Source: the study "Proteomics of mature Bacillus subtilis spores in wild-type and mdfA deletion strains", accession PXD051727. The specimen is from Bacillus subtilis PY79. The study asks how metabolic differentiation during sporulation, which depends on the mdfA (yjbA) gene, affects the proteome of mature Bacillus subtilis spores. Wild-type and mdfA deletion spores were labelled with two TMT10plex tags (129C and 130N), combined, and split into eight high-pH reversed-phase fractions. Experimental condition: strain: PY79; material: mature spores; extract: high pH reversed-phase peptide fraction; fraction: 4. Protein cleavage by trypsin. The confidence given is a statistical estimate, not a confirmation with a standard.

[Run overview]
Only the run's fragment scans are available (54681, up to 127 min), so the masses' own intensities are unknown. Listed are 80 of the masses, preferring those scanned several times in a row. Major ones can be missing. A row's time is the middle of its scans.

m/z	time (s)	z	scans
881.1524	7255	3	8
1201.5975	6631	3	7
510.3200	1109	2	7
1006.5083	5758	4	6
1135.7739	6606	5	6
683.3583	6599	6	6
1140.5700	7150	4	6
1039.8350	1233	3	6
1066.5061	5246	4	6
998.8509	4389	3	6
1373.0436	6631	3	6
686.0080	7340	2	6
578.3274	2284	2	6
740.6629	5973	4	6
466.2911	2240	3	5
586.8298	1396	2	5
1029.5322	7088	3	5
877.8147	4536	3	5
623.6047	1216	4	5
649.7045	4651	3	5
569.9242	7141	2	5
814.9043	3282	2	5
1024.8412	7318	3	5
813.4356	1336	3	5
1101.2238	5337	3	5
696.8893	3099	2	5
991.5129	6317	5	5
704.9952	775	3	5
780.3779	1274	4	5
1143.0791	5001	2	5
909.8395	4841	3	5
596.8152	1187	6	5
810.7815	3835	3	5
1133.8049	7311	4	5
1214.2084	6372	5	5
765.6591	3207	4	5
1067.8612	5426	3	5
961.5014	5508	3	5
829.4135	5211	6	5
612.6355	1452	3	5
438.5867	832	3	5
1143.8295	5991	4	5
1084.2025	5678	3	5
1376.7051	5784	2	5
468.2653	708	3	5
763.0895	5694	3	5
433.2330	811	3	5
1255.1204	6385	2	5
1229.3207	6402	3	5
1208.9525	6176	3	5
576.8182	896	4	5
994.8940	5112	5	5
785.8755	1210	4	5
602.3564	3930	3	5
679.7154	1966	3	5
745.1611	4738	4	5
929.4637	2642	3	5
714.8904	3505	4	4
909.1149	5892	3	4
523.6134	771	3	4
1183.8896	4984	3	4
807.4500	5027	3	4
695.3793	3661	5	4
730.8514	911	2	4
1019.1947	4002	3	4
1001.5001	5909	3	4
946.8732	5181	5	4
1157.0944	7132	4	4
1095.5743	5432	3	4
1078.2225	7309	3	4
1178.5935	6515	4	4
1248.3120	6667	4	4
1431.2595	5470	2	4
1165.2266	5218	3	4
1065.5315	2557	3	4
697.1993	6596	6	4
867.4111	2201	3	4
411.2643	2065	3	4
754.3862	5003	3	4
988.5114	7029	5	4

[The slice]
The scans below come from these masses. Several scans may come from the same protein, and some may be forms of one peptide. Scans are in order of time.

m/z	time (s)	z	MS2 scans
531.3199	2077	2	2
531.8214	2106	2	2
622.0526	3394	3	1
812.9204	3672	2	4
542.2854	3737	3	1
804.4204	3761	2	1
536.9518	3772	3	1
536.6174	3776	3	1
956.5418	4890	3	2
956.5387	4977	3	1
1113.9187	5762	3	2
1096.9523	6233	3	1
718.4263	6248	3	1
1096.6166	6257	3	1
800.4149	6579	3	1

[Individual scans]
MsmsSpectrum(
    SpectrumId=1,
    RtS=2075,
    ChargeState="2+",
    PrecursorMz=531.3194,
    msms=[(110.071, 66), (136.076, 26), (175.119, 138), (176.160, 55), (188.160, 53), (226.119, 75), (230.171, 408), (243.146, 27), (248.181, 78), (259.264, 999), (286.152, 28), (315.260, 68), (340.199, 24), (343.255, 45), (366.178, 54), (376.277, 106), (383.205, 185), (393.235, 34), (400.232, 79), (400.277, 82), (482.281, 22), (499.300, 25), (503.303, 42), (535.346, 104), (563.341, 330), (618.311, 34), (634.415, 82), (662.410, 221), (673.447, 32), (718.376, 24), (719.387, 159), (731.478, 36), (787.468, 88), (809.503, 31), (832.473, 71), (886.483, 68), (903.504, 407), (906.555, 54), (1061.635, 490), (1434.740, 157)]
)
Best candidate: [+229.1629]-IGYVPQR
How sure: 99%
Protein: Manganese transport system ATP-binding protein MntB (mntB, O34338)
Peak annotations:
136.08	immonium Y
175.12	y1
230.17	intact tag
286.15	y2-NH3
315.26	a1
343.26	b1
383.21	y3-NH3
400.23	y3
400.28	b2
499.30	y4
535.35	a3
563.34	b3
634.42	a4
662.41	b4
719.39	y6
1061.64	p

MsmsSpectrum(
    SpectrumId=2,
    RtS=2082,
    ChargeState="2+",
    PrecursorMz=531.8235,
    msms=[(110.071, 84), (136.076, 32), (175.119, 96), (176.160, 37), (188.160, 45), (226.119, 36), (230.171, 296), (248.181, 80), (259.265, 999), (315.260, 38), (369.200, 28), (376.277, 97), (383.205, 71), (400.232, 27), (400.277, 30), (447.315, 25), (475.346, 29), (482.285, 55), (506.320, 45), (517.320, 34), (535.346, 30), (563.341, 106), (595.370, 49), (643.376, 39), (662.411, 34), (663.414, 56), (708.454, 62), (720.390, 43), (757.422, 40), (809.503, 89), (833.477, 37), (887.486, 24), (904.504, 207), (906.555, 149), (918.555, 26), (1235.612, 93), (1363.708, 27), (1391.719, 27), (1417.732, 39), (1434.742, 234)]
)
Best candidate: [+229.1629]-IGYVPQR at M+1
How sure: 60%
Other possibilities: something unlisted (40%)
Protein: Manganese transport system ATP-binding protein MntB (mntB, O34338), if the peptide is right
Peak annotations:
136.08	immonium Y
175.12	y1
230.17	intact tag
315.26	a1
383.21	y3-NH3
400.23	y3
400.28	b2
535.35	a3
563.34	b3
662.41	b4
663.41	b4 13C

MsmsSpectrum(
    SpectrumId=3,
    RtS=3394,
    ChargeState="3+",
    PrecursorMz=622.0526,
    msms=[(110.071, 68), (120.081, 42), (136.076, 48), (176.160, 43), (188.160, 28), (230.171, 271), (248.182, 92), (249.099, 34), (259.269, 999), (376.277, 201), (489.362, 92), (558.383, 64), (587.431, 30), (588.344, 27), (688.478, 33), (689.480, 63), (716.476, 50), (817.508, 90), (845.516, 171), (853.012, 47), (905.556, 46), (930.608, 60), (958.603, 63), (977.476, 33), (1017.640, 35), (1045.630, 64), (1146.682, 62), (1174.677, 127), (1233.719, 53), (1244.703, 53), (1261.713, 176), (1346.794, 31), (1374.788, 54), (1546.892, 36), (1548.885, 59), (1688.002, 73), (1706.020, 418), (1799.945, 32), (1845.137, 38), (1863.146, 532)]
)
Best candidate: [+229.1629]-K[+229.1629]EELSESLLK[+229.1629] at M+1
How sure: 99%
Protein: Uncharacterized UDP-glucosyltransferase YojK (yojK, O31853)
Peak annotations:
230.17	intact tag
376.28	y1
489.36	y2
587.43	b1
688.48	a2
689.48	y4
716.48	b2
845.52	b3
905.56	y6
930.61	a4
958.60	b4
1017.64	a5
1045.63	b5
1146.68	a6
1174.68	b6
1233.72	a7
1261.71	b7
1346.79	a8
1374.79	b8
1863.15	p

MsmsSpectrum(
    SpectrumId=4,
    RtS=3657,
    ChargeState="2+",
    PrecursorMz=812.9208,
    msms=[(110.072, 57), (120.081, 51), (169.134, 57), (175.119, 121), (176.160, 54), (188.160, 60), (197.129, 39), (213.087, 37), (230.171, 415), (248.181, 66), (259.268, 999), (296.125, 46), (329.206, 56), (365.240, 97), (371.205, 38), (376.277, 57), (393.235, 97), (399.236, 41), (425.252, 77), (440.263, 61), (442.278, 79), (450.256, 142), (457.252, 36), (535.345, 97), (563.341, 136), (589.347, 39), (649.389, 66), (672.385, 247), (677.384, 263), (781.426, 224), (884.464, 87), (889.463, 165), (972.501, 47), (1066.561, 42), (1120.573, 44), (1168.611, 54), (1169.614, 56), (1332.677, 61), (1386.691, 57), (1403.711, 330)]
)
Best candidate: [+229.1629]-YGLNPDM[+15.9949]FPVAR
How sure: 99%
Protein: Uncharacterized protein YqhO (yqhO, P54513)
Peak annotations:
120.08	immonium F
175.12	y1
230.17	intact tag
365.24	a1
393.24	b1
425.25	y4-NH3
442.28	y4
450.26	b2
535.35	a3
563.34	b3
589.35	y5
649.39	a4
672.39	y6-CH4SO
677.38	b4
884.46	y8-CH4SO
889.46	b6
972.50	b7-CH4SO
1168.61	y11-CH4SO
1169.61	y11-CH4SO 13C

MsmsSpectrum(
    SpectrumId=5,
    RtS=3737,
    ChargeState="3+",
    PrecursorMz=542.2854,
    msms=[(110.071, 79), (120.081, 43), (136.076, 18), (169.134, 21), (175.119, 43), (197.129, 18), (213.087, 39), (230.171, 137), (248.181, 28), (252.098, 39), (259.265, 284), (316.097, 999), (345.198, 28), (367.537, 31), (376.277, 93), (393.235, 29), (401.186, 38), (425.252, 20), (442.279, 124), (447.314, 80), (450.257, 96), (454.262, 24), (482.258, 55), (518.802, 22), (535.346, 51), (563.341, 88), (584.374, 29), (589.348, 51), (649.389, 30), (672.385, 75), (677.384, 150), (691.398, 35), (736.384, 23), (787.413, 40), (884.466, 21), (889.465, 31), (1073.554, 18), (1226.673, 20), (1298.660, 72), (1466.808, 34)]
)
The same neutral mass as scan 4, in a different charge state. Recurring here: that scan's b1, b2, b3, b4, b6, y1, y4 and y5.
Best candidate: [+229.1629]-YGLNPDM[+15.9949]FPVAR
How sure: 99%
Protein: Uncharacterized protein YqhO (yqhO, P54513)
Peak annotations:
120.08	immonium F
136.08	immonium Y
175.12	y1
230.17	intact tag
393.24	b1
425.25	y4-NH3
442.28	y4
450.26	b2
535.35	a3
563.34	b3
589.35	y5
649.39	a4
672.39	y6-CH4SO
677.38	b4
736.38	y6
787.41	y7-CH4SO
884.47	y8-CH4SO
889.47	b6

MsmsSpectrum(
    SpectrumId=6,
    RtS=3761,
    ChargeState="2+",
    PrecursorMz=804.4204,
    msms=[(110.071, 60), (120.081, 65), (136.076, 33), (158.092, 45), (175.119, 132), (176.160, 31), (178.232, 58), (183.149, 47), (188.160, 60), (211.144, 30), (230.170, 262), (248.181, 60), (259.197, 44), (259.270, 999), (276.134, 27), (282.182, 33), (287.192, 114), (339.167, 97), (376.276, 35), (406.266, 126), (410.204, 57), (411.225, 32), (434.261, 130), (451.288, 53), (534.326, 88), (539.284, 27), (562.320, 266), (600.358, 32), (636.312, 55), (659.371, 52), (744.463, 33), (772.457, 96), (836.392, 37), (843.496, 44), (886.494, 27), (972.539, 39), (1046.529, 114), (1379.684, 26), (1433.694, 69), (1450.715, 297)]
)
Best candidate: [+229.1629]-GFQPLAEQFGER
How sure: 99%
Protein: Uncharacterized UDP-glucosyltransferase YojK (yojK, O31853)
Peak annotations:
120.08	immonium F
158.09	y1-NH3
175.12	y1
230.17	intact tag
259.20	a1
282.18	int PLA
287.19	b1
406.27	a2
411.23	int PLAE
434.26	b2
534.33	a3
539.28	int PLAEQ
562.32	b3
636.31	y5
659.37	b4
744.46	a5
772.46	b5
836.39	y7
843.50	b6
972.54	b7
1046.53	y9

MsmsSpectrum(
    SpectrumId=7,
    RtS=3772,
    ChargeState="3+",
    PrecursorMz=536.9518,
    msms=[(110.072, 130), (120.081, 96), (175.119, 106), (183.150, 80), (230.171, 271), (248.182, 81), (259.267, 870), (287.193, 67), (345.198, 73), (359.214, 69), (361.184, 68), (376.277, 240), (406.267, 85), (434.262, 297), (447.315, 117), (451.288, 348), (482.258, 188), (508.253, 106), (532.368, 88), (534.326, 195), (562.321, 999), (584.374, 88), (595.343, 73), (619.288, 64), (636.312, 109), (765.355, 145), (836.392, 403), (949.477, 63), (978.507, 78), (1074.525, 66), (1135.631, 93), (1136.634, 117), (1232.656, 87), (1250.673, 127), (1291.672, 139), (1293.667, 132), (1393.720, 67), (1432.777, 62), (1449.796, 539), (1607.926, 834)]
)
Best candidate: [+229.1629]-GFQPLAEQFGER at M+1
How sure: 99%
Protein: Uncharacterized UDP-glucosyltransferase YojK (yojK, O31853)
Peak annotations:
120.08	immonium F
175.12	y1
230.17	intact tag
287.19	b1
361.18	y3
406.27	a2
434.26	b2
508.25	y4
534.33	a3
562.32	b3
619.29	y5-NH3
636.31	y5
765.36	y6
836.39	y7
949.48	y8

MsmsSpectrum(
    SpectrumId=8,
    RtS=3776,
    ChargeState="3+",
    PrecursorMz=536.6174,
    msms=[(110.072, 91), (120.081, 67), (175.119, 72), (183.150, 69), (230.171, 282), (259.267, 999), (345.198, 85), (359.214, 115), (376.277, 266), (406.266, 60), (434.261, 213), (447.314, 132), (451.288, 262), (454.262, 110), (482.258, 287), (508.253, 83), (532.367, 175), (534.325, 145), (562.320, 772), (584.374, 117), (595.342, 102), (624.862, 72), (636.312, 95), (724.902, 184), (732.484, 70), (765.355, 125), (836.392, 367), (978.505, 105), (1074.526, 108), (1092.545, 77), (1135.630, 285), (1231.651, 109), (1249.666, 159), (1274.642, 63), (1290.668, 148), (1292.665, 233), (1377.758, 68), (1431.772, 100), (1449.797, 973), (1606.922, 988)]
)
Same neutral mass as scan 6, in a different charge state and at about the same time. Shared peaks include that scan's b2, b3, y1, y5 and y7.
Best candidate: [+229.1629]-GFQPLAEQFGER
How sure: 99%
Protein: Uncharacterized UDP-glucosyltransferase YojK (yojK, O31853)
Peak annotations:
120.08	immonium F
175.12	y1
230.17	intact tag
406.27	a2
434.26	b2
508.25	y4
534.33	a3
562.32	b3
636.31	y5
765.36	y6
836.39	y7

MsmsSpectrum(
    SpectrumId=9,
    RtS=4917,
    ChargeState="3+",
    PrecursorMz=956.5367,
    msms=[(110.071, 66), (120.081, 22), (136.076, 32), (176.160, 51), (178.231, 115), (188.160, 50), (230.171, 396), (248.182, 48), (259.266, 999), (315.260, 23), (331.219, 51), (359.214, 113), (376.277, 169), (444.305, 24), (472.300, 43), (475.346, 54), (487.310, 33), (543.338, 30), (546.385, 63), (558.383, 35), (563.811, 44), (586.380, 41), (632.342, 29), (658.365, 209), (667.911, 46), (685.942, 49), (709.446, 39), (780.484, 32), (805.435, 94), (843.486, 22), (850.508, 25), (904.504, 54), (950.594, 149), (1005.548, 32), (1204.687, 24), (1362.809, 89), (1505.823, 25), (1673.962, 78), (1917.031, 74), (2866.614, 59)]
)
Best candidate: [+229.1629]-EIADFVTK[+229.1629]PVDEDGIAYAVK[+229.1629]
How sure: 99%
Protein: Putative phosphatase YkrA (ykrA, Q45494)
Peak annotations:
120.08	immonium F
136.08	immonium Y
230.17	intact tag
331.22	a1
359.21	b1
376.28	y1
444.31	a2
472.30	b2
475.35	y2
543.34	b3
546.39	y3
558.38	int VTK[+229.1629]
658.37	b4
709.45	y4
780.48	y5
805.44	b5
904.50	b6
950.59	y7
1005.55	b7
1362.81	b8
1505.82	y12
1673.96	b11

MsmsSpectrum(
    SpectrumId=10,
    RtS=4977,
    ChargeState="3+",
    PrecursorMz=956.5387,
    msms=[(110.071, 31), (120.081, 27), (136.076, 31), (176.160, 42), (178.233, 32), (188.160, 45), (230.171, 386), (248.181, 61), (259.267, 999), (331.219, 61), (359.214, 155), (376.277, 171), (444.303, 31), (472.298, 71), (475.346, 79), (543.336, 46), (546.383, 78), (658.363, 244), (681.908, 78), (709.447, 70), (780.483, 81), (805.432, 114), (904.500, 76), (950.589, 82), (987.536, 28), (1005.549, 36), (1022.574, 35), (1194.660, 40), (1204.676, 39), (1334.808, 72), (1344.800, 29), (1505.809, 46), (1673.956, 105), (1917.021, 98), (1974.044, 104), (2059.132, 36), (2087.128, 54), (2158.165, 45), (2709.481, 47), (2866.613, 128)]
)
Same precursor as scan 9. The peaks in common include scan 9's b11, y1, y2, y3, y4, y5, y7 and y12.
Best candidate: [+229.1629]-EIADFVTK[+229.1629]PVDEDGIAYAVK[+229.1629]
How sure: 99%
Protein: Putative phosphatase YkrA (ykrA, Q45494)
Peak annotations:
120.08	immonium F
136.08	immonium Y
230.17	intact tag
331.22	a1
359.21	b1
376.28	y1
444.30	a2
472.30	b2
475.35	y2
543.34	b3
546.38	y3
658.36	b4
681.91	b8 2+
709.45	y4
780.48	y5
805.43	b5
904.50	b6
950.59	y7
987.54	b7-H2O
1005.55	b7
1194.66	y9
1344.80	b8-H2O
1505.81	y12
1673.96	b11

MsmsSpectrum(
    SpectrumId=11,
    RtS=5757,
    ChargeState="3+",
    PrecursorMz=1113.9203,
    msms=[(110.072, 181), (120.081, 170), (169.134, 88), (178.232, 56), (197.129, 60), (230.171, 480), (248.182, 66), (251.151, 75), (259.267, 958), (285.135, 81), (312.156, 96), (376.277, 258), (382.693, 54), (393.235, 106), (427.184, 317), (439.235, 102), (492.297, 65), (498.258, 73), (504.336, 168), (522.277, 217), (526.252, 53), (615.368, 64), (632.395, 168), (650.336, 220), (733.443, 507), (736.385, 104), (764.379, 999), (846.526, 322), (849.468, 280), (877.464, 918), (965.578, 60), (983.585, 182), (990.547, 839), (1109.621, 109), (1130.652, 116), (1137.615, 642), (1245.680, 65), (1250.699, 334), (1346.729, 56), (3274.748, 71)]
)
Best candidate: [+229.1629]-YEQNIIFLPVDDVM[+15.9949]ATDFHLTQQK[+229.1629]
How sure: 99%
Protein: Uncharacterized protein YqhO (yqhO, P54513)
Peak annotations:
110.07	immonium H
120.08	immonium F
169.13	int PV-CO
197.13	int PV
230.17	intact tag
251.15	int HL
285.14	int FH
312.16	int PVD
376.28	y1
393.24	b1
427.18	int PVDD
492.30	y6 2+
504.34	y2
522.28	b2
526.25	int PVDDV
615.37	y3-NH3
632.40	y3
650.34	b3
733.44	y4
736.39	a4
764.38	b4
846.53	y5
849.47	a5
877.46	b5
965.58	y6-H2O
983.59	y6
990.55	b6
1109.62	a7
1130.65	y7
1137.62	b7
1245.68	y8
1250.70	b8
1346.73	y9

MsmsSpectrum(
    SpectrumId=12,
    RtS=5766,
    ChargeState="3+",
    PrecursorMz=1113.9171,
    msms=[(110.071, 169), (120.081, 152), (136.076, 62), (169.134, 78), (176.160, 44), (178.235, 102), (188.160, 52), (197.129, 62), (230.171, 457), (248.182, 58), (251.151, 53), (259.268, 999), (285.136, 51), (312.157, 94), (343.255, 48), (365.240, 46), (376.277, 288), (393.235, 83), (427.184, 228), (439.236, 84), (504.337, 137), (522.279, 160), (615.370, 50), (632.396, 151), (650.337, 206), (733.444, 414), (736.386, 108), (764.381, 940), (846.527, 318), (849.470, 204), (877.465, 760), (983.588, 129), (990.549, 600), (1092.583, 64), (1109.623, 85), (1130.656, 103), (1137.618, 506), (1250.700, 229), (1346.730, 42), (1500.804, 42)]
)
Same precursor as scan 11 and at about the same time. Shared peaks include that scan's y1, y2, y3, y4, y5, y6, y7 and y9.
Best candidate: [+229.1629]-YEQNIIFLPVDDVM[+15.9949]ATDFHLTQQK[+229.1629]
How sure: 99%
Protein: Uncharacterized protein YqhO (yqhO, P54513)
Peak annotations:
110.07	immonium H
120.08	immonium F
136.08	immonium Y
169.13	int PV-CO
197.13	int PV
230.17	intact tag
251.15	int HL
285.14	int FH
312.16	int PVD
365.24	a1
376.28	y1
393.24	b1
427.18	int PVDD
504.34	y2
522.28	b2
615.37	y3-NH3
632.40	y3
650.34	b3
733.44	y4
736.39	a4
764.38	b4
846.53	y5
849.47	a5
877.47	b5
983.59	y6
990.55	b6
1092.58	p-CH4SO 3+
1109.62	a7
1130.66	y7
1137.62	b7
1250.70	b8
1346.73	y9
1500.80	y11-CH4SO

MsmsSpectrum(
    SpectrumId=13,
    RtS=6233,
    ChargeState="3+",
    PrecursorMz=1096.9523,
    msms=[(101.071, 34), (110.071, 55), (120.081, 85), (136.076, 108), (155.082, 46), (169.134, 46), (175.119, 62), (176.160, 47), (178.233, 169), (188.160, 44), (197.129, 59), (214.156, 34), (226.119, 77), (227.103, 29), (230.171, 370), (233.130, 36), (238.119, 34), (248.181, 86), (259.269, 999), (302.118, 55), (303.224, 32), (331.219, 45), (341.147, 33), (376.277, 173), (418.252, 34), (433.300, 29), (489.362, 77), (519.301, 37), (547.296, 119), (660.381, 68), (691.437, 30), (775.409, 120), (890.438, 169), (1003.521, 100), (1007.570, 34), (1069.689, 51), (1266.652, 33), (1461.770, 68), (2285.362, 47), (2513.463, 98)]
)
Best candidate: [+229.1629]-TSELN[+0.9840]DIPENFIVRPYVPQLEILK[+229.1629] at M+2
How sure: 90%
Protein: Uncharacterized UDP-glucosyltransferase YojK (yojK, O31853)
Peak annotations:
101.07	immonium Q
120.08	immonium F
136.08	immonium Y
230.17	intact tag
303.22	a1
331.22	b1
341.15	int PEN
376.28	y1
418.25	b2
489.36	y2
519.30	a3
547.30	b3
660.38	b4
775.41	b5
890.44	b6
1003.52	b7
1069.69	y7

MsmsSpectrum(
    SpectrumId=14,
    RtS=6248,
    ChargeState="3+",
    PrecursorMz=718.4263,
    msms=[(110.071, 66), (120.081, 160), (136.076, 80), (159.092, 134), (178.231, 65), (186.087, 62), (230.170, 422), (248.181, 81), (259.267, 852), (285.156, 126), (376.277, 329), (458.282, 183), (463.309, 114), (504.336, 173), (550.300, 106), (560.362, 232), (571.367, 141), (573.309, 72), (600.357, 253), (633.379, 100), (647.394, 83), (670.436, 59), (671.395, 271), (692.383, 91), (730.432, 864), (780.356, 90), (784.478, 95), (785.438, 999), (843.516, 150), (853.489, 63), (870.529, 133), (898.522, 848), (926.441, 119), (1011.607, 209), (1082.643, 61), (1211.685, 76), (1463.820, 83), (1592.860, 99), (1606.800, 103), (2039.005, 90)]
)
Best candidate: [+229.1629]-EAGIANIIAEVLPEQK[+229.1629]
How sure: 99%
Protein: Copper-exporting P-type ATPase (copA, O32220)
Peak annotations:
186.09	int AN
230.17	intact tag
376.28	y1
504.34	y2
600.36	b4
633.38	y3
671.40	b5
730.43	y4
785.44	b6
843.52	y5
870.53	a7
898.52	b7
1011.61	b8
1082.64	b9
1211.69	b10

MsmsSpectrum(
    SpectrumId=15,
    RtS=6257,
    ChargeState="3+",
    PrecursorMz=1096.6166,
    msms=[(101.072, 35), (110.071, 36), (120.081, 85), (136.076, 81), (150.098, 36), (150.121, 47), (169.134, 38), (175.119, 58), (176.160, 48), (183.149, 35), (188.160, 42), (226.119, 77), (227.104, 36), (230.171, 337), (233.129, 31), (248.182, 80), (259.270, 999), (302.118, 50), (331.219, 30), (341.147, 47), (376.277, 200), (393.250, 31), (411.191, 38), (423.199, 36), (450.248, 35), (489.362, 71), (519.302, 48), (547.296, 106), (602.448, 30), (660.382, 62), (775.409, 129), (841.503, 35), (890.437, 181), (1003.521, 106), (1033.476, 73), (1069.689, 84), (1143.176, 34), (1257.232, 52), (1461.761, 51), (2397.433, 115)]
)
Best candidate: [+229.1629]-TSELN[+0.9840]DIPENFIVRPYVPQLEILK[+229.1629] at M+1
How sure: 60%
Other possibilities: [+229.1629]-TSELN[+0.9840]DIPEN[+0.9840]FIVRPYVPQLEILK[+229.1629] (30%)
Protein: Uncharacterized UDP-glucosyltransferase YojK (yojK, O31853)
Peak annotations (top candidate):
101.07	immonium Q
120.08	immonium F
136.08	immonium Y
230.17	intact tag
331.22	b1
341.15	int PEN
376.28	y1
489.36	y2
519.30	a3
547.30	b3
602.45	y3
660.38	b4
775.41	b5
890.44	b6
1003.52	b7
1069.69	y7
2397.43	y18

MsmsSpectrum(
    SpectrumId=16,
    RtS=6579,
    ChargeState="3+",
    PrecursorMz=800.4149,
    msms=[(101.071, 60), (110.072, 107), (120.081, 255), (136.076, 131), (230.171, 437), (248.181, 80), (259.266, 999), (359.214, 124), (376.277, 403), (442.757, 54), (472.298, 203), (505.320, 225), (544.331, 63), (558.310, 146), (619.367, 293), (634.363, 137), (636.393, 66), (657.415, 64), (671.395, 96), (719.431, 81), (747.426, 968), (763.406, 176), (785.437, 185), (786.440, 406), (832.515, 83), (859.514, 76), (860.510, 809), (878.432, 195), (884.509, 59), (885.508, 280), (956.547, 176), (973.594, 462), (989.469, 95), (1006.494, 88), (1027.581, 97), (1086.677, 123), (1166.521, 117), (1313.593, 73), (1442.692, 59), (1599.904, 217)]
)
Best candidate: [+229.1629]-EIFQLLLFC[+57.0215]QDEEEK[+229.1629]
How sure: 90%
Protein: Putative phosphatase YkrA (ykrA, Q45494)
Peak annotations:
101.07	immonium Q
120.08	immonium F
230.17	intact tag
359.21	b1
376.28	y1
472.30	b2
505.32	y2
619.37	b3
634.36	y3
719.43	a4
747.43	b4
763.41	y4
832.52	a5
860.51	b5
878.43	y5
973.59	b6
989.47	y6-NH3
1006.49	y6
1086.68	b7
1166.52	y7
1313.59	y8

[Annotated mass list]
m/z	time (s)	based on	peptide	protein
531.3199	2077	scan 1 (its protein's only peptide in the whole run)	[+229.1629]-IGYVPQR	mntB (rests on one peptide)
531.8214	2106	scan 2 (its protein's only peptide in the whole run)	[+229.1629]-IGYVPQR at M+1 (uncertain)	mntB, if the peptide is right (rests on one peptide)
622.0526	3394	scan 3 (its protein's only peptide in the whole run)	[+229.1629]-K[+229.1629]EELSESLLK[+229.1629] at M+1	yojK (rests on one peptide)
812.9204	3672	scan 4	[+229.1629]-YGLNPDM[+15.9949]FPVAR	yqhO
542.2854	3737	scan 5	[+229.1629]-YGLNPDM[+15.9949]FPVAR	yqhO
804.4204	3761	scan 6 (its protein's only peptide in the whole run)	[+229.1629]-GFQPLAEQFGER	yojK (rests on one peptide)
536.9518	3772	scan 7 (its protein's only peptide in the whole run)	[+229.1629]-GFQPLAEQFGER at M+1	yojK (rests on one peptide)
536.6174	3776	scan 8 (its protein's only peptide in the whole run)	[+229.1629]-GFQPLAEQFGER	yojK (rests on one peptide)
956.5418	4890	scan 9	[+229.1629]-EIADFVTK[+229.1629]PVDEDGIAYAVK[+229.1629]	ykrA
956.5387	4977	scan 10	[+229.1629]-EIADFVTK[+229.1629]PVDEDGIAYAVK[+229.1629]	ykrA
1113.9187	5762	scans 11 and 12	[+229.1629]-YEQNIIFLPVDDVM[+15.9949]ATDFHLTQQK[+229.1629]	yqhO
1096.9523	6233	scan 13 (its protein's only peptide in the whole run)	[+229.1629]-TSELN[+0.9840]DIPENFIVRPYVPQLEILK[+229.1629] at M+2	yojK (rests on one peptide)
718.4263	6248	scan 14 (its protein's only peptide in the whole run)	[+229.1629]-EAGIANIIAEVLPEQK[+229.1629]	copA (rests on one peptide)
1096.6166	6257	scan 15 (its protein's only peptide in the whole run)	[+229.1629]-TSELN[+0.9840]DIPENFIVRPYVPQLEILK[+229.1629] at M+1 (uncertain)	yojK (rests on one peptide)
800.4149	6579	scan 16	[+229.1629]-EIFQLLLFC[+57.0215]QDEEEK[+229.1629]	ykrA

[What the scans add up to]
- Scans 3, 6, 7, 8, 13 and 15: 3 peptides of Uncharacterized UDP-glucosyltransferase YojK (yojK, O31853). These scans cover residues 195-206, 273-296 and 347-356 of its 405 residues.
- Scans 4, 5, 11 and 12: 2 peptides of Uncharacterized protein YqhO (yqhO, P54513). These scans cover residues 144-155 and 247-270 of its 291 residues.
- Scans 9, 10 and 16: 2 peptides of Putative phosphatase YkrA (ykrA, Q45494). These scans cover residues 142-156 and 232-251 of its 257 residues.